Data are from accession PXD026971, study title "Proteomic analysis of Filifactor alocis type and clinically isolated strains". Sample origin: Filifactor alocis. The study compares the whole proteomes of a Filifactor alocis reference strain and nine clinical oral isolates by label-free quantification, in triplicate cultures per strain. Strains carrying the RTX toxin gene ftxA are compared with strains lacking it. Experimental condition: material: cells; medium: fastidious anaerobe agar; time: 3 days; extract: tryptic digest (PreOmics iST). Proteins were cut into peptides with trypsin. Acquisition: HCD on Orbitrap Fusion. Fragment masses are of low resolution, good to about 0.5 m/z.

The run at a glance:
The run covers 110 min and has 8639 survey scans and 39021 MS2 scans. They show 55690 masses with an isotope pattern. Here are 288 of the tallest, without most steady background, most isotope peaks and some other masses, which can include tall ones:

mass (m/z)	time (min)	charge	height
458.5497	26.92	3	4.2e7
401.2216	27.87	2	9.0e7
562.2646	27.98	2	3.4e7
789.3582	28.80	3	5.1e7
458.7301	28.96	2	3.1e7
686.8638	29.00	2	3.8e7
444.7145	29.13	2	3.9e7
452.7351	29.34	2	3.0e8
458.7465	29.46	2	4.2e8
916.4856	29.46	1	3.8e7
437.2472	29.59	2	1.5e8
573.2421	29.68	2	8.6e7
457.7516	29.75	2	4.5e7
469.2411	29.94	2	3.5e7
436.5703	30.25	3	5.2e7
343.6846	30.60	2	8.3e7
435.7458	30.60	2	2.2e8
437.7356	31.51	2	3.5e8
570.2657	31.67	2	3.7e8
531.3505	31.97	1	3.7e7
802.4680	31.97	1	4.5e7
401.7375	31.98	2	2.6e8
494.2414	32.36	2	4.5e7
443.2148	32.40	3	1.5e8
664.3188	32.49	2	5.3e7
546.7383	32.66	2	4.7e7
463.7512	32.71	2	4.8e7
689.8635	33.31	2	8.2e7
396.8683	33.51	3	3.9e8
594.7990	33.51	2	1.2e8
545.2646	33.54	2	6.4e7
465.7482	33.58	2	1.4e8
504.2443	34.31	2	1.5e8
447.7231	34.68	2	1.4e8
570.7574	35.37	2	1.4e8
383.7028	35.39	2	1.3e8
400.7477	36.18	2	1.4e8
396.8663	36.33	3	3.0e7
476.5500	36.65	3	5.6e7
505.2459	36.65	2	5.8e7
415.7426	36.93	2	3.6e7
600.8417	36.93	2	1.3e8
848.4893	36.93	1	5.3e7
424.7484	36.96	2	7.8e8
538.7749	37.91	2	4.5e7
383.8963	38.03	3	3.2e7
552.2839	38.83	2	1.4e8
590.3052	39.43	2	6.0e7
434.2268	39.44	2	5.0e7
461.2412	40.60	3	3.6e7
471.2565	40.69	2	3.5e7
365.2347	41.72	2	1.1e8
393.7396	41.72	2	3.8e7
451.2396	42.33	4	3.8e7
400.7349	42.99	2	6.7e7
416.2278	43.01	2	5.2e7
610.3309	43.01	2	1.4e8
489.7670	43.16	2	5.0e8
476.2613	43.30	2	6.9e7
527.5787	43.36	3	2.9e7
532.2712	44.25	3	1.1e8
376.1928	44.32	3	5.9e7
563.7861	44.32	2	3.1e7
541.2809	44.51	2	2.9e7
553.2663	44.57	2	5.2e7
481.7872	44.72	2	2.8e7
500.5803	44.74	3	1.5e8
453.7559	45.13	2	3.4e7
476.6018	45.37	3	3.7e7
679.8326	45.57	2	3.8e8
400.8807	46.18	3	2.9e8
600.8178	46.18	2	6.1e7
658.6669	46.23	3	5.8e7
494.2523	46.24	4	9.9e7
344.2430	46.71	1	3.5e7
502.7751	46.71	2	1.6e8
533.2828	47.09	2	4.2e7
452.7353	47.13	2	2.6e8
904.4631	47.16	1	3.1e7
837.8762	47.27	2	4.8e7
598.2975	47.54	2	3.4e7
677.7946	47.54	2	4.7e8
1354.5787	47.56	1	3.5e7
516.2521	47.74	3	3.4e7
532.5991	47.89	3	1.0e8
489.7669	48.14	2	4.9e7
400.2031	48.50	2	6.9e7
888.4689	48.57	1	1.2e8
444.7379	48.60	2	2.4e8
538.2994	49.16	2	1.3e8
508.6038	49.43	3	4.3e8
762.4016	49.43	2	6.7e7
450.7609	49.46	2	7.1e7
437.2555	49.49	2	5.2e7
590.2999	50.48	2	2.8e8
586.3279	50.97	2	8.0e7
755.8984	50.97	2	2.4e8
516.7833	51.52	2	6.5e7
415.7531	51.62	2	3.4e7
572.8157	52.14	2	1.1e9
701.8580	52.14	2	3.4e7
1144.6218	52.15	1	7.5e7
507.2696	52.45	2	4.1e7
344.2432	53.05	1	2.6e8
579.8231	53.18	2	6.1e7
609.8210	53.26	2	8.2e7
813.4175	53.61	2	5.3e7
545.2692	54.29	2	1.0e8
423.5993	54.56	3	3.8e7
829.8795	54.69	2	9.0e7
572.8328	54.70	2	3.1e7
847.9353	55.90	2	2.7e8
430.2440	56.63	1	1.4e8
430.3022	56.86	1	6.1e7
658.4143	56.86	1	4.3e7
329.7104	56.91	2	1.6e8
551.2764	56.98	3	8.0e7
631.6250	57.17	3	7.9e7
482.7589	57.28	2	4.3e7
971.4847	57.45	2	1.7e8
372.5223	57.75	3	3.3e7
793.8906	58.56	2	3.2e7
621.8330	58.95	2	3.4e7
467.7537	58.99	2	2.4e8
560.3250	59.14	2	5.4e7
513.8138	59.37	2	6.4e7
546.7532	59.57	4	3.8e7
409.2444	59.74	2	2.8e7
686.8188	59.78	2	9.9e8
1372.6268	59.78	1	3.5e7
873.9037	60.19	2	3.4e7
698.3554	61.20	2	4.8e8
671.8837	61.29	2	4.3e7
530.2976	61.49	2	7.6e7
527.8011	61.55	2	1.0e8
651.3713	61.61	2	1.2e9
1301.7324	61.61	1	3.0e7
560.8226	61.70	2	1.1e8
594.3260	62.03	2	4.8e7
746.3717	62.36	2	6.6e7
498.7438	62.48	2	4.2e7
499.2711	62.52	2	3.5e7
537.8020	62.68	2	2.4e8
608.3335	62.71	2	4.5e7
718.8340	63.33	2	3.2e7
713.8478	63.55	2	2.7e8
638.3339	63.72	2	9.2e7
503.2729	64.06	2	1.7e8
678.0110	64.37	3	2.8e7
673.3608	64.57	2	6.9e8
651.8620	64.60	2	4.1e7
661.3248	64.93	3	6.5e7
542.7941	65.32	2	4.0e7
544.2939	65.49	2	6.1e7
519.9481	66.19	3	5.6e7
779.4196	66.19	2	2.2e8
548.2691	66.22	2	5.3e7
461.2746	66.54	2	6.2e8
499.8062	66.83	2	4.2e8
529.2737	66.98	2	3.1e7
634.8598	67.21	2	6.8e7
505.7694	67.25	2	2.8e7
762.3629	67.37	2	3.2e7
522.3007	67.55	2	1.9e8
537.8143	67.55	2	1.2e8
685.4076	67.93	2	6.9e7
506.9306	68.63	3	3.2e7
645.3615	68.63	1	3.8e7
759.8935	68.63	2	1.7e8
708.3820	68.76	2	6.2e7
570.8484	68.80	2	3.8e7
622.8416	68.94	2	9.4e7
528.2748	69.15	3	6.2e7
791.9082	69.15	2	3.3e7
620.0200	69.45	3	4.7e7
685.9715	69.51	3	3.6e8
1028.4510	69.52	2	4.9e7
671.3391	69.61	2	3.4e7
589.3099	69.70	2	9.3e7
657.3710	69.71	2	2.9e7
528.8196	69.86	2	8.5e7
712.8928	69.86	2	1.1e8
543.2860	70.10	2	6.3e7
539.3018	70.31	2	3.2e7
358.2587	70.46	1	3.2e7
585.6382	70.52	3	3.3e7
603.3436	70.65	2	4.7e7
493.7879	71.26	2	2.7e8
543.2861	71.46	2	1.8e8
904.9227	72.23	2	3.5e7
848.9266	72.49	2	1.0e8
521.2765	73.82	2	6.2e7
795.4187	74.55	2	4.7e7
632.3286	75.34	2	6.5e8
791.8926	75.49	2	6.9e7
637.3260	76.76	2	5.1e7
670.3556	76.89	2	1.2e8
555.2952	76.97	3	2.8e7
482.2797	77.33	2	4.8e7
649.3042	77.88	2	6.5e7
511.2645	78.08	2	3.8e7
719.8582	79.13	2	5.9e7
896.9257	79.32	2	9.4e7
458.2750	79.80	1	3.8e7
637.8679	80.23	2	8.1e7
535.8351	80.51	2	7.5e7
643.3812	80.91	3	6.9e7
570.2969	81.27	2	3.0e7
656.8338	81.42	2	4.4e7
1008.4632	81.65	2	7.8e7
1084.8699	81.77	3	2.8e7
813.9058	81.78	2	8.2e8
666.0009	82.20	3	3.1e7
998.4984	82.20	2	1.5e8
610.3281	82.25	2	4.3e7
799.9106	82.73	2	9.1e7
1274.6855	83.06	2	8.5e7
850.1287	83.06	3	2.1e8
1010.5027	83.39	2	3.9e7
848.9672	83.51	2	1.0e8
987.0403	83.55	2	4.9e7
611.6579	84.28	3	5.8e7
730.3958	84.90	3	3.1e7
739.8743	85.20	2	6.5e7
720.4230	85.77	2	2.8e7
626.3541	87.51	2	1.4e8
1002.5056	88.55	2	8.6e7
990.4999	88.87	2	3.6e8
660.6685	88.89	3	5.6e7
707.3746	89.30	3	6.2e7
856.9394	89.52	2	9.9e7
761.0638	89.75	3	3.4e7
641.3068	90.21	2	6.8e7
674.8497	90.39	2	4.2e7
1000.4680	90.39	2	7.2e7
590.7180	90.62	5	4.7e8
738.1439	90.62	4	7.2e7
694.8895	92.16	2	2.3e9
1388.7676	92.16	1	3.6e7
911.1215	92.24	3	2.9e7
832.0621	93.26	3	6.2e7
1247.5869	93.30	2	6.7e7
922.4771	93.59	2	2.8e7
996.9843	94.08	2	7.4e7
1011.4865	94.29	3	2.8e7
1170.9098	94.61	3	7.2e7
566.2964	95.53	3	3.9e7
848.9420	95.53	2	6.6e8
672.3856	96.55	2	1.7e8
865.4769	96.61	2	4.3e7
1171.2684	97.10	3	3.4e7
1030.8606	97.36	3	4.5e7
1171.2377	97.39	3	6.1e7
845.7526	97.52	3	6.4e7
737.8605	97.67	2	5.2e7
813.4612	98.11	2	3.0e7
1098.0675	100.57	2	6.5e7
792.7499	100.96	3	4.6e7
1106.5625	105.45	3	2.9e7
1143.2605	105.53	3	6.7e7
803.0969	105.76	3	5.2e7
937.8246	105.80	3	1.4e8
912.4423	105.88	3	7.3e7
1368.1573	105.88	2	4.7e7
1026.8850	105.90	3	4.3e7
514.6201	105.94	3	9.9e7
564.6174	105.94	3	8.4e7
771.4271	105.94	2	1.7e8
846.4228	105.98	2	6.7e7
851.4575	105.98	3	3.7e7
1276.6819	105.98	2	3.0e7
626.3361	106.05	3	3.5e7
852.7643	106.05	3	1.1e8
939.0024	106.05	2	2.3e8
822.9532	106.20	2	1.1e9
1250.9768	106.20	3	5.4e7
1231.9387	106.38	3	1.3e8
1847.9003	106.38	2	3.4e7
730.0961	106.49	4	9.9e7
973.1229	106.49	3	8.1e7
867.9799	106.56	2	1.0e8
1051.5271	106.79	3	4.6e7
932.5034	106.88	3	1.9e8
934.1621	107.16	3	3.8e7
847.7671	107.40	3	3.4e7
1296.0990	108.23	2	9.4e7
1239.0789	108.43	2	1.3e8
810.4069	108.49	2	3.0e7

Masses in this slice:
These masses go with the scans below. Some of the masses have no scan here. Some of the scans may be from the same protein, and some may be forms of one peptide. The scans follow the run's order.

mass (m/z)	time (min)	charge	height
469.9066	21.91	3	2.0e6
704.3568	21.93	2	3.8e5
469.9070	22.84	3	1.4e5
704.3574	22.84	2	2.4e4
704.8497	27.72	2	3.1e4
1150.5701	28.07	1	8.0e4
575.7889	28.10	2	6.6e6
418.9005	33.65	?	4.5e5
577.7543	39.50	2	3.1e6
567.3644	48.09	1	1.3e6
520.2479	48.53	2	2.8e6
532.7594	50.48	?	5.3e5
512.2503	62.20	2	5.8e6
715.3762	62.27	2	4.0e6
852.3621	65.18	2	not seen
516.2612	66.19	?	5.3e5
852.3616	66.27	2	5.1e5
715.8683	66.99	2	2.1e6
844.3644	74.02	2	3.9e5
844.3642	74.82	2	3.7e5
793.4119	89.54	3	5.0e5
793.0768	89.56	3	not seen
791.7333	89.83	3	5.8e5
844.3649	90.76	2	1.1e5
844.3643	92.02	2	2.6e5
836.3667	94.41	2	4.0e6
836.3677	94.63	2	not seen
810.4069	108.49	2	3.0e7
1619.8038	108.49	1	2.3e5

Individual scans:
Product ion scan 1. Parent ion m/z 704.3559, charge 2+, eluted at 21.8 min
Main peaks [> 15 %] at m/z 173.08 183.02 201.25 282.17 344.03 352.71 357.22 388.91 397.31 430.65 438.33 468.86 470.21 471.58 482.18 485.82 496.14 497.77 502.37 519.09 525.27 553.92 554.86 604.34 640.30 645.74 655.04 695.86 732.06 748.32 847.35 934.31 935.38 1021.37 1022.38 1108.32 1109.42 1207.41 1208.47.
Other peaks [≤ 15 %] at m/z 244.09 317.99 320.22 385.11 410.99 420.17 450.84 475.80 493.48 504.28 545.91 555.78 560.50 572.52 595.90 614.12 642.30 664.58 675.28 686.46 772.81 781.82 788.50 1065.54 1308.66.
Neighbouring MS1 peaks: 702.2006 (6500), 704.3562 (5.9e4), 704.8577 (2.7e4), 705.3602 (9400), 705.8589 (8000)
Marked peaks:
| m/z | ion |
|---|---|
| 173.08 | a2 |
| 183.02 | b2-H2O |
| 201.25 | b2 |
| 282.17 | b3-H2O |
| 519.09 | y4 |
| 554.86 | y10++ |
| 604.34 | y11++ |
| 642.30 | b7-H2O |
| 655.04 | y12++ |
| 748.32 | y6 |
| 847.35 | y7 |
| 934.31 | y8 |
| 935.38 | y8 isotope |
| 1021.37 | y9 |
| 1022.38 | y9 isotope |
| 1108.32 | y10 |
| 1109.42 | y10 isotope |
| 1207.41 | y11 |
| 1208.47 | y11 isotope |
| 1308.66 | y12 |
Ranked matches:
1) VTVSSSVNDSREK: firm
From: Metallo-beta-lactamase domain protein (HMPREF0389_01463, D6GTM5)

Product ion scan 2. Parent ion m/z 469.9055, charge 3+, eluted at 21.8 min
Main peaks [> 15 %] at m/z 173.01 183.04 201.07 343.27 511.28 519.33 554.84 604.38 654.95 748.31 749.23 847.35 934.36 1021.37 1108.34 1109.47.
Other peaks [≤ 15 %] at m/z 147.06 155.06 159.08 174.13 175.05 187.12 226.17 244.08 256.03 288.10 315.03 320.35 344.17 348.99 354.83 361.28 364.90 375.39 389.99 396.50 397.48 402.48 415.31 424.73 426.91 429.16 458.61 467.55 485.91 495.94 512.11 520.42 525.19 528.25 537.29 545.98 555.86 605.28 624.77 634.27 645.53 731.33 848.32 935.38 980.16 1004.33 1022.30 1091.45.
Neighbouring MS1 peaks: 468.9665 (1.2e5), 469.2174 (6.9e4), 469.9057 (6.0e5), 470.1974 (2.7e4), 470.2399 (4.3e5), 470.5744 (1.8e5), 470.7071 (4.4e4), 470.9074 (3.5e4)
The same neutral mass as scan 1, in a different charge state and at about the same time. Shared peaks include scan 1's y6, y7, y8, y9, y10, y10++, y11++ and y12++.
Marked peaks:
| m/z | ion |
|---|---|
| 147.06 | y1 |
| 173.01 | a2 |
| 183.04 | b2-H2O |
| 201.07 | b2 |
| 467.55 | y8++ |
| 511.28 | y9++ |
| 519.33 | y4 |
| 520.42 | y4 isotope |
| 554.84 | y10++ |
| 604.38 | y11++ |
| 634.27 | y5 |
| 654.95 | y12++ |
| 731.33 | y6-NH3 |
| 748.31 | y6 |
| 749.23 | y6 isotope |
| 847.35 | y7 |
| 848.32 | y7 isotope |
| 934.36 | y8 |
| 935.38 | y8 isotope |
| 1021.37 | y9 |
| 1022.30 | y9 isotope |
| 1091.45 | y10-NH3 |
| 1108.34 | y10 |
| 1109.47 | y10 isotope |
Ranked matches:
1) VTVSSSVNDSREK: firm
From: Metallo-beta-lactamase domain protein (HMPREF0389_01463, D6GTM5)

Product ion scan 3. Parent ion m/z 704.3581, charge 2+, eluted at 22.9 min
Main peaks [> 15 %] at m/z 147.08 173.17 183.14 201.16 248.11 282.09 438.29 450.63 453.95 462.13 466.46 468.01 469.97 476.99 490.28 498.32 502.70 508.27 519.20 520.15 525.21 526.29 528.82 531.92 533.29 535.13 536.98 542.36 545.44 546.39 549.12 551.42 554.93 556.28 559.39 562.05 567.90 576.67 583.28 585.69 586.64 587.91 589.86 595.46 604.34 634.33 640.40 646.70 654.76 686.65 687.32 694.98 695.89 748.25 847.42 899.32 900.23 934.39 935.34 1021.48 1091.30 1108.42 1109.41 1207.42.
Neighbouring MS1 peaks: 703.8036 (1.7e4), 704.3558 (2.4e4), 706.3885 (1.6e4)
Same precursor as scan 1. Shared peaks include scan 1's y7, y8, y9, y10, y10++, y11, y11++ and y12++.
Marked peaks:
| m/z | ion |
|---|---|
| 147.08 | y1 |
| 173.17 | a2 |
| 201.16 | b2 |
| 282.09 | b3-H2O |
| 519.20 | y4 |
| 554.93 | y10++ |
| 604.34 | y11++ |
| 634.33 | y5 |
| 654.76 | y12++ |
| 694.98 | precursor-H2O++ |
| 748.25 | y6 |
| 847.42 | y7 |
| 934.39 | y8 |
| 1021.48 | y9 |
| 1108.42 | y10 |
| 1109.41 | y10 isotope |
| 1207.42 | y11 |
Ranked matches:
1) VTVSSSVNDSREK: firm
From: Metallo-beta-lactamase domain protein (HMPREF0389_01463, D6GTM5)

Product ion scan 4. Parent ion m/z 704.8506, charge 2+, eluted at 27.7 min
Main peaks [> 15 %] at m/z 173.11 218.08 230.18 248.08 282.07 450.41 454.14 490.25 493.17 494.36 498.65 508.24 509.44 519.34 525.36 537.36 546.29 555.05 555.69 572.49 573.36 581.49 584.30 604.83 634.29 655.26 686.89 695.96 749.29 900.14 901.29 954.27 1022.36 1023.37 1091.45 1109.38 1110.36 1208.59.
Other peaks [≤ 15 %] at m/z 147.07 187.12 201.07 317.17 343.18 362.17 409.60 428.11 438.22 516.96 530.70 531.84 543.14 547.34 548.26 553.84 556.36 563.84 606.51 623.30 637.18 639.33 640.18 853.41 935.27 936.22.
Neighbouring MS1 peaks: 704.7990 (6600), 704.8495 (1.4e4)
Relative to scan 3, this peptide measures about 0.98 Da heavier. Shared peaks include that scan's b2, y1, y4, y5, y10++, y11++ and y12++.
Marked peaks:
| m/z | ion |
|---|---|
| 147.07 | y1 |
| 173.11 | a2 |
| 201.07 | b2 |
| 282.07 | b3-H2O |
| 519.34 | y4 |
| 543.14 | b6-H2O |
| 555.05 | y10++ |
| 604.83 | y11++ |
| 634.29 | y5 |
| 655.26 | y12++ |
| 695.96 | precursor-H2O++ |
| 749.29 | y6 |
| 935.27 | y8 |
| 1022.36 | y9 |
| 1023.37 | y9 isotope |
| 1109.38 | y10 |
| 1110.36 | y10 isotope |
| 1208.59 | y11 |
Ranked matches:
1) VTVSSSVN(deam)DSREK: firm
From: Metallo-beta-lactamase domain protein (HMPREF0389_01463, D6GTM5)

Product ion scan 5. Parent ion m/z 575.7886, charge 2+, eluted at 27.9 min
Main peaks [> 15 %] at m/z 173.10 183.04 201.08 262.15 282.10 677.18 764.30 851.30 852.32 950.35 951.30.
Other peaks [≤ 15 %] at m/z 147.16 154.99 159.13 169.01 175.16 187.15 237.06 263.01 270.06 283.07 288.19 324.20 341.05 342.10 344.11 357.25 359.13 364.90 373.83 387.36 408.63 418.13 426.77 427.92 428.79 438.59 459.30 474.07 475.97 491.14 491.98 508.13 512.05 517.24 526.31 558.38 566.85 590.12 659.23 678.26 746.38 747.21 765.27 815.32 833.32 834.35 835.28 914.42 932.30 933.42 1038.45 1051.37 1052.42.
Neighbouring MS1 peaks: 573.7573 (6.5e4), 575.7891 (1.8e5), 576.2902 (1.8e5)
Compared with scan 2, the neutral mass is about 257.13 Da lighter. The peaks in common include scan 2's b2. Shifted by that mass: scan 2's y4 to 262.15 (y2 here), y6 to 491.14 (y4 here), y7 to 590.12 (y5 here), y8 to 677.18 (y6 here), y9 to 764.30 (y7 here).
Marked peaks:
| m/z | ion |
|---|---|
| 173.10 | a2 |
| 175.16 | y1 |
| 183.04 | b2-H2O |
| 201.08 | b2 |
| 262.15 | y2 |
| 282.10 | b3-H2O |
| 491.14 | y4 |
| 491.98 | y4 isotope |
| 526.31 | y10++ |
| 566.85 | precursor-H2O++ |
| 590.12 | y5 |
| 659.23 | y6-H2O |
| 677.18 | y6 |
| 678.26 | y6 isotope |
| 764.30 | y7 |
| 765.27 | y7 isotope |
| 833.32 | y8-H2O |
| 851.30 | y8 |
| 852.32 | y8 isotope |
| 932.30 | y9-H2O |
| 933.42 | y9-NH3 |
| 950.35 | y9 |
| 951.30 | y9 isotope |
| 1051.37 | y10 |
| 1052.42 | y10 isotope |
Ranked matches:
1) VTVSSSVNDSR: firm
From: Metallo-beta-lactamase domain protein (HMPREF0389_01463, D6GTM5)

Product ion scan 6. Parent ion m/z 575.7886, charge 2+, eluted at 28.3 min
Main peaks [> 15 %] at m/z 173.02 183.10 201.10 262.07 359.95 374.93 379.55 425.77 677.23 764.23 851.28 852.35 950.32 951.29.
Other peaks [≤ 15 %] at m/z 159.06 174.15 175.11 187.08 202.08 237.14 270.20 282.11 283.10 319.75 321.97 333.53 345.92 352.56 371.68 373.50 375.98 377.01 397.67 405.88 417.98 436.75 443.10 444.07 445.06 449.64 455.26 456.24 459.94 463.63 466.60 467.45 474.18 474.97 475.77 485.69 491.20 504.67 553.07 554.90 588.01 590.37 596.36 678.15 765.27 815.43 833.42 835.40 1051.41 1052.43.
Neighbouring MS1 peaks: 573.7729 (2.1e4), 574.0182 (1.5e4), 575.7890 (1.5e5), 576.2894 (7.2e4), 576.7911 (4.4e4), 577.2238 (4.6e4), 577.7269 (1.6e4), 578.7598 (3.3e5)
Same precursor as scan 5 and at about the same time. Recurring here: scan 5's y2, y4, y5, y6, y7, y8, y9 and y10.
Marked peaks:
| m/z | ion |
|---|---|
| 173.02 | a2 |
| 183.10 | b2-H2O |
| 201.10 | b2 |
| 262.07 | y2 |
| 282.11 | b3-H2O |
| 456.24 | b5-H2O |
| 474.18 | b5 |
| 491.20 | y4 |
| 590.37 | y5 |
| 677.23 | y6 |
| 678.15 | y6 isotope |
| 764.23 | y7 |
| 765.27 | y7 isotope |
| 851.28 | y8 |
| 852.35 | y8 isotope |
| 950.32 | y9 |
| 951.29 | y9 isotope |
| 1051.41 | y10 |
| 1052.43 | y10 isotope |
Ranked matches:
1) VTVSSSVNDSR: firm
From: Metallo-beta-lactamase domain protein (HMPREF0389_01463, D6GTM5)

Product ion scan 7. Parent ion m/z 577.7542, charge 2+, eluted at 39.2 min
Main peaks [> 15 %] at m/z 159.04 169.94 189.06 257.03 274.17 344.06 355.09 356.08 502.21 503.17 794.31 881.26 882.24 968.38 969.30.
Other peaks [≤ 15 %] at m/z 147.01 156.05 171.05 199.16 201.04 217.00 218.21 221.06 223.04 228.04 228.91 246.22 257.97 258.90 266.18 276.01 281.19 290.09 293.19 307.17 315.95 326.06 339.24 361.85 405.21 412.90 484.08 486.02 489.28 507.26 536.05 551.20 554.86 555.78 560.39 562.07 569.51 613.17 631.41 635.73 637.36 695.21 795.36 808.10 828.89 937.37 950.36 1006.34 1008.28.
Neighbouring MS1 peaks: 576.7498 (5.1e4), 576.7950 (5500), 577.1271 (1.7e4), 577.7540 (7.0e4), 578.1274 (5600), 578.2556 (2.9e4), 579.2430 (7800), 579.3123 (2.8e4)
Marked peaks:
| m/z | ion |
|---|---|
| 147.01 | y1 |
| 246.22 | a2 |
| 274.17 | b2 |
| 276.01 | y2 |
| 405.21 | y3 |
| 502.21 | y4 |
| 503.17 | y4 isotope |
| 613.17 | y5-H2O |
| 631.41 | y5 |
| 794.31 | y6 |
| 795.36 | y6 isotope |
| 881.26 | y7 |
| 882.24 | y7 isotope |
| 950.36 | y8-H2O |
| 968.38 | y8 |
| 969.30 | y8 isotope |
| 1008.28 | b8 |
Ranked matches:
1) WSSYEPEEK: firm
From: Metallo-beta-lactamase domain protein (HMPREF0389_01463, D6GTM5)

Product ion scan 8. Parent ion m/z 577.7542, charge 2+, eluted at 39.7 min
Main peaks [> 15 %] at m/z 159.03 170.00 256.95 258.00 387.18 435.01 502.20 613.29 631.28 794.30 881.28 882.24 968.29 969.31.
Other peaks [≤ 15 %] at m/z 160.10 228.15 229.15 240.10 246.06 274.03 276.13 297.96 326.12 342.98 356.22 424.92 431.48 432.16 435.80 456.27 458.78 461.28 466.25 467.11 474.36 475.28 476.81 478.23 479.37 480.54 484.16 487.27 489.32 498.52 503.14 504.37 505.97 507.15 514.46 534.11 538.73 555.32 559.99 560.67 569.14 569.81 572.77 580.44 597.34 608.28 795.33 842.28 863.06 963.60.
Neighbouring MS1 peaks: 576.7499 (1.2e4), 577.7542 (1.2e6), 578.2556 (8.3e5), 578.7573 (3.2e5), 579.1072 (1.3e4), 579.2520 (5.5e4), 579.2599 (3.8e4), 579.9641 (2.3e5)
The same precursor as scan 7 and at about the same time. Recurring here: scan 7's b2, y2, y4, y5, y6, y7 and y8.
Marked peaks:
| m/z | ion |
|---|---|
| 246.06 | a2 |
| 274.03 | b2 |
| 276.13 | y2 |
| 387.18 | y3-H2O |
| 484.16 | y4-H2O |
| 502.20 | y4 |
| 503.14 | y4 isotope |
| 507.15 | b4-NH3 |
| 631.28 | y5 |
| 794.30 | y6 |
| 795.33 | y6 isotope |
| 881.28 | y7 |
| 882.24 | y7 isotope |
| 968.29 | y8 |
| 969.31 | y8 isotope |
Ranked matches:
1) WSSYEPEEK: firm
From: Metallo-beta-lactamase domain protein (HMPREF0389_01463, D6GTM5)

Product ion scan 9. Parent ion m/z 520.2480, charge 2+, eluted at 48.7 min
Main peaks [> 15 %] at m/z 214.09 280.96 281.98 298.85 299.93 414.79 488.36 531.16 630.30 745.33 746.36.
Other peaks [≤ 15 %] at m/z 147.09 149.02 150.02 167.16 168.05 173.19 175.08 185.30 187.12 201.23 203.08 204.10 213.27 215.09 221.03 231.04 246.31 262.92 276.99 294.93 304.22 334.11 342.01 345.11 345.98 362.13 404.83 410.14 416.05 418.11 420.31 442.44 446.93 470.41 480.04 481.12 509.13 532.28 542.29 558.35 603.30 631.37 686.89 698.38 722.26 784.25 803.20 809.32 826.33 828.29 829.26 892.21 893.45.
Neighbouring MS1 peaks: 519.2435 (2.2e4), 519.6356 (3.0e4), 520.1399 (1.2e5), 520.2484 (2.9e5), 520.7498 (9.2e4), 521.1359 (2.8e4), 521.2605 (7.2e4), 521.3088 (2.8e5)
Marked peaks:
| m/z | ion |
|---|---|
| 175.08 | y1 |
| 276.99 | b2-H2O |
| 294.93 | b2 |
| 304.22 | y2 |
| 410.14 | b3 |
| 418.11 | y3 |
| 509.13 | b4 |
| 531.16 | y4 |
| 532.28 | y4 isotope |
| 630.30 | y5 |
| 631.37 | y5 isotope |
| 745.33 | y6 |
| 746.36 | y6 isotope |
Ranked matches:
1) FM(ox)DVLNER: firm
From: Metallo-beta-lactamase domain protein (HMPREF0389_01463, D6GTM5)

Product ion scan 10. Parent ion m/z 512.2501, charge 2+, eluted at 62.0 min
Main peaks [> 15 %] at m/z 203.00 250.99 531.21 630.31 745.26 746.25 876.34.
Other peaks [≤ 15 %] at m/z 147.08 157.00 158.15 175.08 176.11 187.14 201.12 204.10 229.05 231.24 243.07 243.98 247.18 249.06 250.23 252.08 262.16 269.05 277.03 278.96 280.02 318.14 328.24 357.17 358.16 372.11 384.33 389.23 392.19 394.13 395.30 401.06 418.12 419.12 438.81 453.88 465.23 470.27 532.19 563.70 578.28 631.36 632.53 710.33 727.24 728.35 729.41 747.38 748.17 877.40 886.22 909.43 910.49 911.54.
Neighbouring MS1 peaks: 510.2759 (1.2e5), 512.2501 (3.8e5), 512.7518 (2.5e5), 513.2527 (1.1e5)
Compared with scan 9, the neutral mass is about 16.00 Da lighter. The peaks in common include scan 9's y1, y3, y4, y5 and y6. Shifted by that mass: that scan's b2 to 278.96, b3 to 394.13.
Marked peaks:
| m/z | ion |
|---|---|
| 158.15 | y1-NH3 |
| 175.08 | y1 |
| 250.99 | a2 |
| 278.96 | b2 |
| 394.13 | b3 |
| 395.30 | b3 isotope |
| 401.06 | y3-NH3 |
| 418.12 | y3 |
| 419.12 | y3 isotope |
| 438.81 | y7++ |
| 465.23 | a4 |
| 531.21 | y4 |
| 532.19 | y4 isotope |
| 630.31 | y5 |
| 631.36 | y5 isotope |
| 727.24 | y6-H2O |
| 745.26 | y6 |
| 746.25 | y6 isotope |
| 876.34 | y7 |
| 877.40 | y7 isotope |
Ranked matches:
1) FMDVLNER: firm
From: Metallo-beta-lactamase domain protein (HMPREF0389_01463, D6GTM5)

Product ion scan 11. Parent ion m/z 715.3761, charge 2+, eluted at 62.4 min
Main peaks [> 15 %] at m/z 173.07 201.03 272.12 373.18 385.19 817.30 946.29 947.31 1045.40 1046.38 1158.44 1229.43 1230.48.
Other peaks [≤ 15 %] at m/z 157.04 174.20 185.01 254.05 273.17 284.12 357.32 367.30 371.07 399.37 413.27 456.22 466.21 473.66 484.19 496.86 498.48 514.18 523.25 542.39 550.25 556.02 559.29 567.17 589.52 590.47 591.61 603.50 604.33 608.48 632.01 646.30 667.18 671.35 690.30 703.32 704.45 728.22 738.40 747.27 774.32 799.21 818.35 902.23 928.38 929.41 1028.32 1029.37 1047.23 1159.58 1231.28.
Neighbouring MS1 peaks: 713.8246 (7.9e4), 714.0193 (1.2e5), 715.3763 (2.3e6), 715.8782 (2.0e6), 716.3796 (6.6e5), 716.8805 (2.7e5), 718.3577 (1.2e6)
Marked peaks:
| m/z | ion |
|---|---|
| 157.04 | y1-H2O |
| 173.07 | a2 |
| 201.03 | b2 |
| 272.12 | y2 |
| 367.30 | b4-H2O |
| 373.18 | y3 |
| 385.19 | b4 |
| 456.22 | a5 |
| 466.21 | b5-H2O |
| 473.66 | y8++ |
| 484.19 | b5 |
| 523.25 | y9++ |
| 559.29 | y4 |
| 646.30 | y5 |
| 703.32 | y6 |
| 704.45 | y6 isotope |
| 799.21 | y7-H2O |
| 817.30 | y7 |
| 818.35 | y7 isotope |
| 928.38 | y8-H2O |
| 929.41 | y8-NH3 |
| 946.29 | y8 |
| 947.31 | y8 isotope |
| 1028.32 | y9-NH3 |
| 1029.37 | y9-NH3 isotope |
| 1045.40 | y9 |
| 1046.38 | y9 isotope |
| 1158.44 | y10 |
| 1159.58 | y10 isotope |
| 1229.43 | y11 |
| 1230.48 | y11 isotope |
Ranked matches:
1) TVAIVENGSWTPR: firm
From: Metallo-beta-lactamase domain protein (HMPREF0389_01463, D6GTM5)

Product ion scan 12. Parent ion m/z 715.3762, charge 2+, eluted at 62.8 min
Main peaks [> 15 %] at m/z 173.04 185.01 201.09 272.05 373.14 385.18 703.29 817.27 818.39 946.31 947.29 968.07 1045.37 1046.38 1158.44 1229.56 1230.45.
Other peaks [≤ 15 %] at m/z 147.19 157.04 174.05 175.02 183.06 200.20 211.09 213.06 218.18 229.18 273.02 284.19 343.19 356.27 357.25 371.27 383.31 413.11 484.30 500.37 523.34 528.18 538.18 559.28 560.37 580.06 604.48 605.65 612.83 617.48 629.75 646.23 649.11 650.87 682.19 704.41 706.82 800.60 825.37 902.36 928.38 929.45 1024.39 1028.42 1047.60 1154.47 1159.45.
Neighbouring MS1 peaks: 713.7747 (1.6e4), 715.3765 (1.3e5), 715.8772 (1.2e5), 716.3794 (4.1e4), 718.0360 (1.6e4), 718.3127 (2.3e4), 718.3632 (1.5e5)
Same precursor as scan 11 and at about the same time. Recurring here: scan 11's y4, y5, y6, y7, y8, y9, y9++ and y11.
Marked peaks:
| m/z | ion |
|---|---|
| 157.04 | y1-H2O |
| 173.04 | a2 |
| 175.02 | y1 |
| 183.06 | b2-H2O |
| 201.09 | b2 |
| 272.05 | y2 or b3 |
| 357.25 | a4 |
| 373.14 | y3 |
| 385.18 | b4 |
| 484.30 | b5 |
| 523.34 | y9++ |
| 559.28 | y4 |
| 646.23 | y5 |
| 703.29 | y6 |
| 704.41 | y6 isotope |
| 817.27 | y7 |
| 818.39 | y7 isotope |
| 928.38 | y8-H2O |
| 946.31 | y8 |
| 947.29 | y8 isotope |
| 1028.42 | y9-NH3 |
| 1045.37 | y9 |
| 1046.38 | y9 isotope |
| 1158.44 | y10 or b11 |
| 1229.56 | y11 |
| 1230.45 | y11 isotope |
Ranked matches:
1) TVAIVENGSWTPR: firm
From: Metallo-beta-lactamase domain protein (HMPREF0389_01463, D6GTM5)

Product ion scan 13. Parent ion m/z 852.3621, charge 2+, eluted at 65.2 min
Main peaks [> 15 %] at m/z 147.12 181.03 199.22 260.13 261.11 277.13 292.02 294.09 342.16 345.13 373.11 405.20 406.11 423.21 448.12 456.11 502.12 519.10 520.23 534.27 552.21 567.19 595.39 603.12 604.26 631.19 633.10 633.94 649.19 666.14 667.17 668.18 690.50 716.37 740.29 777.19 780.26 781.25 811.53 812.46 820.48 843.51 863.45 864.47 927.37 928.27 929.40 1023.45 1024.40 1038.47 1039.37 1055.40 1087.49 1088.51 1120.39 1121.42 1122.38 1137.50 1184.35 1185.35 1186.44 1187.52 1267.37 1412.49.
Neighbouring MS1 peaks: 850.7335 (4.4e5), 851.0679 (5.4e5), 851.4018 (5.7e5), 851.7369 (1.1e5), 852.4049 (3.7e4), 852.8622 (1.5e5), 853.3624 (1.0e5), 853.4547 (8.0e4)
Marked peaks:
| m/z | ion |
|---|---|
| 147.12 | y1 |
| 260.13 | b3 |
| 277.13 | y2-NH3 |
| 294.09 | y2 |
| 345.13 | a4 |
| 373.11 | b4 |
| 423.21 | y3 |
| 502.12 | b5-H2O |
| 520.23 | b5 |
| 534.27 | y4-H2O |
| 552.21 | y4 |
| 631.19 | b6-H2O |
| 649.19 | b6 |
| 666.14 | y10++ |
| 667.17 | y5 |
| 777.19 | b7 |
| 780.26 | y6 |
| 781.25 | y6 isotope |
| 843.51 | precursor-H2O++ |
| 927.37 | y7 |
| 1055.40 | y8 |
| 1184.35 | y9 |
Ranked matches:
1) SGDLM(ox)EQFLDEEM(ox)K: firm
From: Metallo-beta-lactamase domain protein (HMPREF0389_01463, D6GTM5)

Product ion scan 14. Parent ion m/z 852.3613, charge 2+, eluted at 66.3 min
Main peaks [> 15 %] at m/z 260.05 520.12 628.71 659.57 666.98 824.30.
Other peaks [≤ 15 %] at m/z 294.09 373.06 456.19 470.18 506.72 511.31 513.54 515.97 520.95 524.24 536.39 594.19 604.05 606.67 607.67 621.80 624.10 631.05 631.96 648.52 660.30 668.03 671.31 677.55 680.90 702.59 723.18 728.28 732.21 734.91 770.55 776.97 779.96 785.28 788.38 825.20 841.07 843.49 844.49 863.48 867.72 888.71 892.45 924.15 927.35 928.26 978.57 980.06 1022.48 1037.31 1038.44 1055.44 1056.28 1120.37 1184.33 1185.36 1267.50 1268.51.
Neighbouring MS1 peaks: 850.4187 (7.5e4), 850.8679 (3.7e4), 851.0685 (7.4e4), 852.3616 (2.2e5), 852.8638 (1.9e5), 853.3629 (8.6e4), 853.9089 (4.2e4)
Same precursor as scan 13. Shared peaks include that scan's b3, b4, b5, y2, y7 and y8.
Marked peaks:
| m/z | ion |
|---|---|
| 260.05 | b3 |
| 294.09 | y2 |
| 373.06 | b4 |
| 520.12 | b5 |
| 520.95 | b5 isotope |
| 927.35 | y7 |
| 928.26 | y7 isotope |
| 1038.44 | y8-NH3 |
| 1055.44 | y8 |
| 1056.28 | y8 isotope |
Ranked matches:
1) SGDLM(ox)EQFLDEEM(ox)K: firm
From: Metallo-beta-lactamase domain protein (HMPREF0389_01463, D6GTM5)

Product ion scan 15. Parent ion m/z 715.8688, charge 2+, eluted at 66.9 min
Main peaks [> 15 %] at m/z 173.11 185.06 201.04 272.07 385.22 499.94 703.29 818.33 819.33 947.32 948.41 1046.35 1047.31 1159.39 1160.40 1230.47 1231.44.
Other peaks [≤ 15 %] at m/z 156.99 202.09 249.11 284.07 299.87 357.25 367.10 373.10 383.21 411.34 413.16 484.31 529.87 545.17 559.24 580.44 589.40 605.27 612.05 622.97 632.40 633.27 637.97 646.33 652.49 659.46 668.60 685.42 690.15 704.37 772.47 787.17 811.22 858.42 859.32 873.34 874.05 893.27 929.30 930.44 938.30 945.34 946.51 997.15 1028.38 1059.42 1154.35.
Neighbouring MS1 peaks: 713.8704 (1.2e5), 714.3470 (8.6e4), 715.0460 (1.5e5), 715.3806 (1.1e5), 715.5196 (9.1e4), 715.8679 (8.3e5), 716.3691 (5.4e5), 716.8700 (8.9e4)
Compared with scan 12, this peptide measures about 0.99 Da heavier. Recurring here: that scan's b2, b4, b5, y3, y4, y5 and y6.
Marked peaks:
| m/z | ion |
|---|---|
| 156.99 | y1-H2O |
| 173.11 | a2 |
| 201.04 | b2 |
| 272.07 | y2 or b3 |
| 357.25 | a4 |
| 367.10 | b4-H2O |
| 373.10 | y3 |
| 385.22 | b4 |
| 484.31 | b5 |
| 559.24 | y4 |
| 580.44 | y10++ |
| 646.33 | y5 |
| 703.29 | y6 |
| 704.37 | y6 isotope |
| 818.33 | y7 |
| 819.33 | y7 isotope |
| 929.30 | y8-H2O |
| 930.44 | y8-NH3 |
| 947.32 | y8 |
| 948.41 | y8 isotope |
| 1028.38 | y9-H2O |
| 1046.35 | y9 |
| 1047.31 | y9 isotope |
| 1159.39 | y10 or b11 |
| 1230.47 | y11 |
| 1231.44 | y11 isotope |
Ranked matches:
1) TVAIVEN(deam)GSWTPR: firm
From: Metallo-beta-lactamase domain protein (HMPREF0389_01463, D6GTM5)

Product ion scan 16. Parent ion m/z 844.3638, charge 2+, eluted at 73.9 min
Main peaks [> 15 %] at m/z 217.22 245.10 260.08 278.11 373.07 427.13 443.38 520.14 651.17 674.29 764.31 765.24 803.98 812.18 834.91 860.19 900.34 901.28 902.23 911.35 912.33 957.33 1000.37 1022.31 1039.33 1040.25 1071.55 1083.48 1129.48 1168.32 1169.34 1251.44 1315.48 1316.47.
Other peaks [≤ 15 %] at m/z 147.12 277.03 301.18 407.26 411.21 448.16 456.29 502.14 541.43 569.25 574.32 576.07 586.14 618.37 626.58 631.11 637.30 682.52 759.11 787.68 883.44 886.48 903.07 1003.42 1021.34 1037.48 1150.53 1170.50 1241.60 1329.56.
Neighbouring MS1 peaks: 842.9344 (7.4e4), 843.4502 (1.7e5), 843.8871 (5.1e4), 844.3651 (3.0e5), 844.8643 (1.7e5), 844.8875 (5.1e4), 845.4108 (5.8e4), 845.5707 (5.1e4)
Relative to scan 14, the neutral mass is about 16.00 Da lighter. The peaks in common include that scan's b4 and b5. Moved by the same mass: scan 14's y2 to 278.11, y7 to 911.35, y8 to 1039.33.
Marked peaks:
| m/z | ion |
|---|---|
| 147.12 | y1 |
| 260.08 | b3 or y2-H2O |
| 278.11 | y2 |
| 373.07 | b4 |
| 407.26 | y3 |
| 456.29 | y7++ |
| 502.14 | b5-H2O |
| 520.14 | b5 |
| 631.11 | b6-H2O |
| 651.17 | y5 |
| 764.31 | y6 |
| 765.24 | y6 isotope |
| 911.35 | y7 |
| 912.33 | y7 isotope |
| 1037.48 | b9 |
| 1039.33 | y8 |
| 1168.32 | y9 |
| 1169.34 | y9 isotope |
| 1315.48 | y10 |
| 1316.47 | y10 isotope |
Ranked matches:
1) SGDLM(ox)EQFLDEEMK: firm
From: Metallo-beta-lactamase domain protein (HMPREF0389_01463, D6GTM5)

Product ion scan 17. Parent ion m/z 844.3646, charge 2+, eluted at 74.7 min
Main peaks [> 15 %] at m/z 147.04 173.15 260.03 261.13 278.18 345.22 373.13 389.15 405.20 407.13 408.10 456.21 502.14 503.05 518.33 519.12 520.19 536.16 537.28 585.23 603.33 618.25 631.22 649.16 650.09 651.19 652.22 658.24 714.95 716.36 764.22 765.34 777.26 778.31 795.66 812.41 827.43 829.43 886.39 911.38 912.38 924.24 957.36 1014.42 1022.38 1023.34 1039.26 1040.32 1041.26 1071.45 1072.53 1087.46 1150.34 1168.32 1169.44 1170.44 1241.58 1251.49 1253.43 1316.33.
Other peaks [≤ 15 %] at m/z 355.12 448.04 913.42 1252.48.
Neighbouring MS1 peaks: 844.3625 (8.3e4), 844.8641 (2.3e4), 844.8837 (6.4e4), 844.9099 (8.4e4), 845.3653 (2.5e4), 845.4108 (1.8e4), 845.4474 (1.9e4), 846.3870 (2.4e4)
Same precursor as scan 16. Recurring here: scan 16's y2, y3, y5, y6, y7, y7++, y8 and y9.
Marked peaks:
| m/z | ion |
|---|---|
| 147.04 | y1 |
| 260.03 | b3 |
| 278.18 | y2 |
| 355.12 | b4-H2O |
| 373.13 | b4 |
| 389.15 | y3-H2O |
| 407.13 | y3 |
| 456.21 | y7++ |
| 502.14 | b5-H2O |
| 520.19 | b5 |
| 536.16 | y4 |
| 537.28 | y4 isotope |
| 585.23 | y9++ |
| 631.22 | b6-H2O |
| 649.16 | b6 |
| 651.19 | y5 |
| 658.24 | y10++ |
| 714.95 | y11++ |
| 764.22 | y6 |
| 765.34 | y6 isotope |
| 777.26 | b7 |
| 911.38 | y7 |
| 924.24 | b8 |
| 1039.26 | y8 |
| 1040.32 | y8 isotope |
| 1168.32 | y9 |
| 1169.44 | y9 isotope |
| 1253.43 | a11 |
Ranked matches:
1) SGDLM(ox)EQFLDEEMK: firm
From: Metallo-beta-lactamase domain protein (HMPREF0389_01463, D6GTM5)

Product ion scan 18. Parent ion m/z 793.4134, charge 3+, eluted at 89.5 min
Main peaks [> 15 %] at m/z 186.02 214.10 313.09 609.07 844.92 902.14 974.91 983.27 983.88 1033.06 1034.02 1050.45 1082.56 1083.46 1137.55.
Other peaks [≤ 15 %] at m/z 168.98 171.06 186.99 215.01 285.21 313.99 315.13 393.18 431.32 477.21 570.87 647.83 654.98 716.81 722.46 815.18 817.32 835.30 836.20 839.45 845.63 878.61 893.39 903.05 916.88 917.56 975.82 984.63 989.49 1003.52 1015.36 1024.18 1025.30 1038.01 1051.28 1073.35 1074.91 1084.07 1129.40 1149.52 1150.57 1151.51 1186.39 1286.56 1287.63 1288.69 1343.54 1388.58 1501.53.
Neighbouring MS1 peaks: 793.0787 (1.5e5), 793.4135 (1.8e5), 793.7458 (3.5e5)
Marked peaks:
| m/z | ion |
|---|---|
| 186.02 | a2 |
| 214.10 | b2 |
| 285.21 | a3 |
| 313.09 | b3 |
| 393.18 | y3 |
| 609.07 | y5 |
| 722.46 | y6 |
| 817.32 | y7-H2O |
| 835.30 | y7 |
| 836.20 | y7 isotope |
| 844.92 | y15++ |
| 893.39 | y16-NH3++ or y16-H2O++ |
| 902.14 | y16++ |
| 983.27 | y17++ |
| 1024.18 | y18-H2O++ |
| 1033.06 | y18++ |
| 1050.45 | y9 |
| 1051.28 | y9 isotope |
| 1082.56 | y19++ |
| 1149.52 | y10 |
| 1286.56 | y11 |
| 1287.63 | y11 isotope |
| 1501.53 | y13 |
Ranked matches:
1) NVVVYDVSNTHVSQLISEAFR picked at isotope +1: firm
From: Metallo-beta-lactamase domain protein (HMPREF0389_01463, D6GTM5)

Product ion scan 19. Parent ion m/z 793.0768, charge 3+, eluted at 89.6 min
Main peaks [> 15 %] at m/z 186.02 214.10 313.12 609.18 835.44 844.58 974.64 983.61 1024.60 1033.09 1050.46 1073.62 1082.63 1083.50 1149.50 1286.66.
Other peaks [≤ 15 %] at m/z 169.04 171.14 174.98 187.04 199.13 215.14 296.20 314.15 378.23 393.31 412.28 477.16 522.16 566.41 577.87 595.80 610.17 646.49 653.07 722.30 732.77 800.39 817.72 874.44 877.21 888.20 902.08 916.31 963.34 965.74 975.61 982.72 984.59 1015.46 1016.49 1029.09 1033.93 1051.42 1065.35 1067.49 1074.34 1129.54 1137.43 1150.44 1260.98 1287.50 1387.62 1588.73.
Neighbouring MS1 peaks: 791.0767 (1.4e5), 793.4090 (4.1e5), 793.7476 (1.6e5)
Marked peaks:
| m/z | ion |
|---|---|
| 174.98 | y1 |
| 186.02 | a2 |
| 214.10 | b2 |
| 313.12 | b3 |
| 393.31 | y3 |
| 412.28 | b4 |
| 522.16 | y4 |
| 566.41 | y10-H2O++ |
| 609.18 | y5 |
| 610.17 | y5 isotope |
| 722.30 | y6 |
| 835.44 | y7 |
| 844.58 | y15++ |
| 902.08 | y16++ |
| 963.34 | y8 |
| 974.64 | y17-H2O++ |
| 983.61 | y17++ |
| 1033.09 | y18++ |
| 1050.46 | y9 |
| 1051.42 | y9 isotope |
| 1073.62 | y19-H2O++ |
| 1082.63 | y19++ |
| 1149.50 | y10 |
| 1150.44 | y10 isotope |
| 1286.66 | y11 |
| 1287.50 | y11 isotope |
| 1387.62 | y12 |
| 1588.73 | y14 |
Ranked matches:
1) NVVVYDVSNTHVSQLISEAFR: firm
From: Metallo-beta-lactamase domain protein (HMPREF0389_01463, D6GTM5)

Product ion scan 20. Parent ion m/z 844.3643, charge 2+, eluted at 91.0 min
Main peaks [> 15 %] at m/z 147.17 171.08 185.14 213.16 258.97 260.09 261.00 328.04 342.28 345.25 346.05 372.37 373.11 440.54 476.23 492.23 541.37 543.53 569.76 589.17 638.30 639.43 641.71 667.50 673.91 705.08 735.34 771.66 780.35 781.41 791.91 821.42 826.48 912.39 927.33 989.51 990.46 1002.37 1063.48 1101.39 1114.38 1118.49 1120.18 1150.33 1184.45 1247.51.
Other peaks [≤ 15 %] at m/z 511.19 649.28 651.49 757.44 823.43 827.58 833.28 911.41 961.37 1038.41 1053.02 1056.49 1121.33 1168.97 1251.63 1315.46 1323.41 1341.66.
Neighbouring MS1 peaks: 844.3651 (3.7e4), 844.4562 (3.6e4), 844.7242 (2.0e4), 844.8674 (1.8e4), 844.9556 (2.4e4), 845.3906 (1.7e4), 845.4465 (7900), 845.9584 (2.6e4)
The same precursor as scan 17, but 16 min later. A modification may sit on another residue here, which would move the fragments between the two sites. Recurring here: that scan's b3, b4 and y1.
Marked peaks:
| m/z | ion |
|---|---|
| 147.17 | y1 |
| 260.09 | b3 |
| 345.25 | a4 |
| 373.11 | b4 |
| 476.23 | a5 |
| 649.28 | y5-H2O or y10-H2O++ |
| 667.50 | y5 |
| 780.35 | y6 |
| 791.91 | y13-H2O++ |
| 927.33 | y7 |
| 1038.41 | y8-NH3 |
| 1118.49 | b10-H2O |
| 1184.45 | y9 |
| 1247.51 | b11-H2O |
| 1315.46 | y10 |
Ranked matches:
1) SGDLMEQFLDEEM(ox)K: firm
From: Metallo-beta-lactamase domain protein (HMPREF0389_01463, D6GTM5)

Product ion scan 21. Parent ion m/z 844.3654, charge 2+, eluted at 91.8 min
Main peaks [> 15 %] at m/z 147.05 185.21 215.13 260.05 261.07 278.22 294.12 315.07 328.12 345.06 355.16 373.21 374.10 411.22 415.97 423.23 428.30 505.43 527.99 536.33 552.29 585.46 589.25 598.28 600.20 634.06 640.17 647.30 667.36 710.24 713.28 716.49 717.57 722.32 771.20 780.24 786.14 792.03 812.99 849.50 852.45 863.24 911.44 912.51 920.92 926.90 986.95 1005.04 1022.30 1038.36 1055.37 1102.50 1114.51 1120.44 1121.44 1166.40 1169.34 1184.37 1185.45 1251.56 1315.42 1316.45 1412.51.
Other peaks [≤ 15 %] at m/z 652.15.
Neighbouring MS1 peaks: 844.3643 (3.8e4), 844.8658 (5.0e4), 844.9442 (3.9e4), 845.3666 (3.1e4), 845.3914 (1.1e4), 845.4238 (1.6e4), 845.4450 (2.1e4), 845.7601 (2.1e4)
The same precursor as scan 17, but 17 min later. A modification may sit on another residue here, which would move the fragments between the two sites. Recurring here: that scan's b3, b4 and y1.
Marked peaks:
| m/z | ion |
|---|---|
| 147.05 | y1 |
| 260.05 | b3 |
| 294.12 | y2 |
| 345.06 | a4 |
| 355.16 | b4-H2O |
| 373.21 | b4 |
| 423.23 | y3 |
| 552.29 | y4 |
| 667.36 | y5 |
| 780.24 | y6 |
| 792.03 | y13-H2O++ |
| 1038.36 | y8-NH3 |
| 1055.37 | y8 |
| 1166.40 | y9-H2O |
| 1184.37 | y9 |
| 1315.42 | y10 |
| 1316.45 | y10 isotope |
Ranked matches:
1) SGDLMEQFLDEEM(ox)K: firm
From: Metallo-beta-lactamase domain protein (HMPREF0389_01463, D6GTM5)

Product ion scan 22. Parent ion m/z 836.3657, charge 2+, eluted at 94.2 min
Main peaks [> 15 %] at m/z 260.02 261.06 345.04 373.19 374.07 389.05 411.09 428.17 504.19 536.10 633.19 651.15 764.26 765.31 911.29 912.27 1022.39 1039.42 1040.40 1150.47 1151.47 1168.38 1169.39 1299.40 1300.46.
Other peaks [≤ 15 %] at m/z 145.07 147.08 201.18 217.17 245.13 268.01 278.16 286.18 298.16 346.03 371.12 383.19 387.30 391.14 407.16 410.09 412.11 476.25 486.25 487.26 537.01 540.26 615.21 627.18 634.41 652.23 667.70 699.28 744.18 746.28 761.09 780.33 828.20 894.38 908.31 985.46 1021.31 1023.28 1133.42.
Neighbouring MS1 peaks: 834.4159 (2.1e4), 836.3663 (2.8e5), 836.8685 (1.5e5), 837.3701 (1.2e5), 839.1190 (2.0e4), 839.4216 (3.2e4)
Compared with scan 16, this peptide measures about 16.00 Da lighter. The peaks in common include that scan's y1, y2, y3, y5, y6, y7, y8 and y9. Moved by the same mass: that scan's b5 to 504.19, b9 to 1021.31, y10 to 1299.40.
Marked peaks:
| m/z | ion |
|---|---|
| 145.07 | b2 |
| 147.08 | y1 |
| 260.02 | b3 |
| 278.16 | y2 |
| 345.04 | a4 |
| 373.19 | b4 |
| 389.05 | y3-H2O |
| 407.16 | y3 |
| 476.25 | a5 |
| 486.25 | b5-H2O |
| 504.19 | b5 |
| 536.10 | y4 |
| 537.01 | y4 isotope |
| 615.21 | b6-H2O |
| 633.19 | b6 |
| 651.15 | y5 |
| 652.23 | y5 isotope |
| 744.18 | b7-NH3 |
| 746.28 | y6-H2O |
| 761.09 | b7 |
| 764.26 | y6 |
| 765.31 | y6 isotope |
| 894.38 | y7-NH3 |
| 908.31 | b8 |
| 911.29 | y7 |
| 912.27 | y7 isotope |
| 1021.31 | b9 |
| 1022.39 | y8-NH3 |
| 1023.28 | y8-NH3 isotope |
| 1039.42 | y8 |
| 1040.40 | y8 isotope |
| 1150.47 | y9-H2O |
| 1151.47 | y9-H2O isotope |
| 1168.38 | y9 |
| 1169.39 | y9 isotope |
| 1299.40 | y10 |
| 1300.46 | y10 isotope |
Ranked matches:
1) SGDLMEQFLDEEMK: firm
From: Metallo-beta-lactamase domain protein (HMPREF0389_01463, D6GTM5)

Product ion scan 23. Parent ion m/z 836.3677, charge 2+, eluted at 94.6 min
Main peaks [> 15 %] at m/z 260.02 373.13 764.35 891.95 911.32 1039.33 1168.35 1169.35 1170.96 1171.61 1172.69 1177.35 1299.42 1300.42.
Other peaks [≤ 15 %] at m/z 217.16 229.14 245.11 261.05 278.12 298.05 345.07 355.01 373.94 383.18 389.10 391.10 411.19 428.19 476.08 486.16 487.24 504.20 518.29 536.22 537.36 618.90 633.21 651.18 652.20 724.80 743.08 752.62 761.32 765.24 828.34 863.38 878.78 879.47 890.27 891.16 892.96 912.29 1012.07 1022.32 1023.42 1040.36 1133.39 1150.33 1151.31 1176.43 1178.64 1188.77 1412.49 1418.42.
Same precursor as scan 22 and at about the same time. The peaks in common include that scan's y2, y4, y5, y6, y7, y8, y9 and y10.
Marked peaks:
| m/z | ion |
|---|---|
| 260.02 | b3 |
| 278.12 | y2 |
| 345.07 | a4 |
| 355.01 | b4-H2O |
| 373.13 | b4 |
| 373.94 | b4 isotope |
| 389.10 | y3-H2O |
| 476.08 | a5 |
| 486.16 | b5-H2O |
| 504.20 | b5 |
| 518.29 | y4-H2O |
| 536.22 | y4 |
| 537.36 | y4 isotope |
| 651.18 | y5 |
| 652.20 | y5 isotope |
| 743.08 | b7-H2O |
| 761.32 | b7 |
| 764.35 | y6 |
| 765.24 | y6 isotope |
| 890.27 | b8-H2O |
| 891.16 | b8-NH3 |
| 911.32 | y7 |
| 912.29 | y7 isotope |
| 1022.32 | y8-NH3 |
| 1023.42 | y8-NH3 isotope |
| 1039.33 | y8 |
| 1040.36 | y8 isotope |
| 1150.33 | y9-H2O |
| 1151.31 | y9-H2O isotope |
| 1168.35 | y9 |
| 1169.35 | y9 isotope |
| 1299.42 | y10 |
| 1300.42 | y10 isotope |
| 1412.49 | y11 |
Ranked matches:
1) SGDLMEQFLDEEMK: firm
From: Metallo-beta-lactamase domain protein (HMPREF0389_01463, D6GTM5)

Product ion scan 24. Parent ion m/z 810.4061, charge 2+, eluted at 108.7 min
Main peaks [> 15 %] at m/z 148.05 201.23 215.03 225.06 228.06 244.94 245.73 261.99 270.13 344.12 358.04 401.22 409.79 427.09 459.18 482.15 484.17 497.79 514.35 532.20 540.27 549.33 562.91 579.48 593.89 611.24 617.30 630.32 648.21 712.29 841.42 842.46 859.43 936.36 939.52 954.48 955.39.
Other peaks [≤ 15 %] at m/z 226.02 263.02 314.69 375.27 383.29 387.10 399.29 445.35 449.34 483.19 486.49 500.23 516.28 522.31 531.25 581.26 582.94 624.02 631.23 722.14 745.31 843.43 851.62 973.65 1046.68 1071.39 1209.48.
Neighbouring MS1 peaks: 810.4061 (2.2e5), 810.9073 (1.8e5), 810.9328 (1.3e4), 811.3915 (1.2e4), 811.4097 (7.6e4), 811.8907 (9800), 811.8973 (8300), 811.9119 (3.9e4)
Marked peaks:
| m/z | ion |
|---|---|
| 148.05 | y1 |
| 215.03 | a2 |
| 225.06 | b2-H2O |
| 244.94 | y2-NH3 |
| 261.99 | y2 |
| 358.04 | b3 |
| 427.09 | b4-H2O |
| 540.27 | b5-H2O |
| 611.24 | b6-H2O |
| 648.21 | y6 |
| 859.43 | b8 |
| 954.48 | b9-H2O |
| 955.39 | b9-H2O isotope |
| 1071.39 | b10 |
Ranked matches:
1) ELDSLAETIVSSLNE: firm
From: Metallo-beta-lactamase domain protein (HMPREF0389_01463, D6GTM5)

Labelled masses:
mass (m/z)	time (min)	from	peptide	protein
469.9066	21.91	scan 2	VTVSSSVNDSREK	Metallo-beta-lactamase domain protein (D6GTM5)
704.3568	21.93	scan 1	VTVSSSVNDSREK	Metallo-beta-lactamase domain protein (D6GTM5)
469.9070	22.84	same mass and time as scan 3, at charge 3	VTVSSSVNDSREK	Metallo-beta-lactamase domain protein (D6GTM5)
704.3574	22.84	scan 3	VTVSSSVNDSREK	Metallo-beta-lactamase domain protein (D6GTM5)
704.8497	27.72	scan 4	VTVSSSVN(deam)DSREK	Metallo-beta-lactamase domain protein (D6GTM5)
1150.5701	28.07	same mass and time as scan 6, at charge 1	VTVSSSVNDSR	Metallo-beta-lactamase domain protein (D6GTM5)
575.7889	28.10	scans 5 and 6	VTVSSSVNDSR	Metallo-beta-lactamase domain protein (D6GTM5)
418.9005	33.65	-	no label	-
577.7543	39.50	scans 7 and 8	WSSYEPEEK	Metallo-beta-lactamase domain protein (D6GTM5)
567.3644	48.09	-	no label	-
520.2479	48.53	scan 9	FM(ox)DVLNER	Metallo-beta-lactamase domain protein (D6GTM5)
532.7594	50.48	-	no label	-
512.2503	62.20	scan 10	FMDVLNER	Metallo-beta-lactamase domain protein (D6GTM5)
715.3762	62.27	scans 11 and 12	TVAIVENGSWTPR	Metallo-beta-lactamase domain protein (D6GTM5)
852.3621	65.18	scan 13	SGDLM(ox)EQFLDEEM(ox)K	Metallo-beta-lactamase domain protein (D6GTM5)
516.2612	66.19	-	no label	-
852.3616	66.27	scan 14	SGDLM(ox)EQFLDEEM(ox)K	Metallo-beta-lactamase domain protein (D6GTM5)
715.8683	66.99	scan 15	TVAIVEN(deam)GSWTPR	Metallo-beta-lactamase domain protein (D6GTM5)
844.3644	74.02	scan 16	SGDLM(ox)EQFLDEEMK	Metallo-beta-lactamase domain protein (D6GTM5)
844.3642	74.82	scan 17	SGDLM(ox)EQFLDEEMK	Metallo-beta-lactamase domain protein (D6GTM5)
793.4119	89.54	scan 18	NVVVYDVSNTHVSQLISEAFR picked at isotope +1	Metallo-beta-lactamase domain protein (D6GTM5)
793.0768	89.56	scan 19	NVVVYDVSNTHVSQLISEAFR	Metallo-beta-lactamase domain protein (D6GTM5)
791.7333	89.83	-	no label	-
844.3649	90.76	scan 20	SGDLMEQFLDEEM(ox)K	Metallo-beta-lactamase domain protein (D6GTM5)
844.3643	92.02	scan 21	SGDLMEQFLDEEM(ox)K	Metallo-beta-lactamase domain protein (D6GTM5)
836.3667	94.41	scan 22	SGDLMEQFLDEEMK	Metallo-beta-lactamase domain protein (D6GTM5)
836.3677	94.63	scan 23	SGDLMEQFLDEEMK	Metallo-beta-lactamase domain protein (D6GTM5)
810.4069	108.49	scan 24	ELDSLAETIVSSLNE	Metallo-beta-lactamase domain protein (D6GTM5)
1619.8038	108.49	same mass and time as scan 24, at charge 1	ELDSLAETIVSSLNE	Metallo-beta-lactamase domain protein (D6GTM5)

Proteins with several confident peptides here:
- Scans 1, 2, 3, 4, 5, 6, 7, 8, 9, 10, 11, 12, 13, 14, 15, 16, 17, 18, 19, 20, 21, 22, 23 and 24: 8 peptides of Metallo-beta-lactamase domain protein (HMPREF0389_01463, D6GTM5). These scans cover residues 247-255, 286-306 and 341-403 of its 403 residues.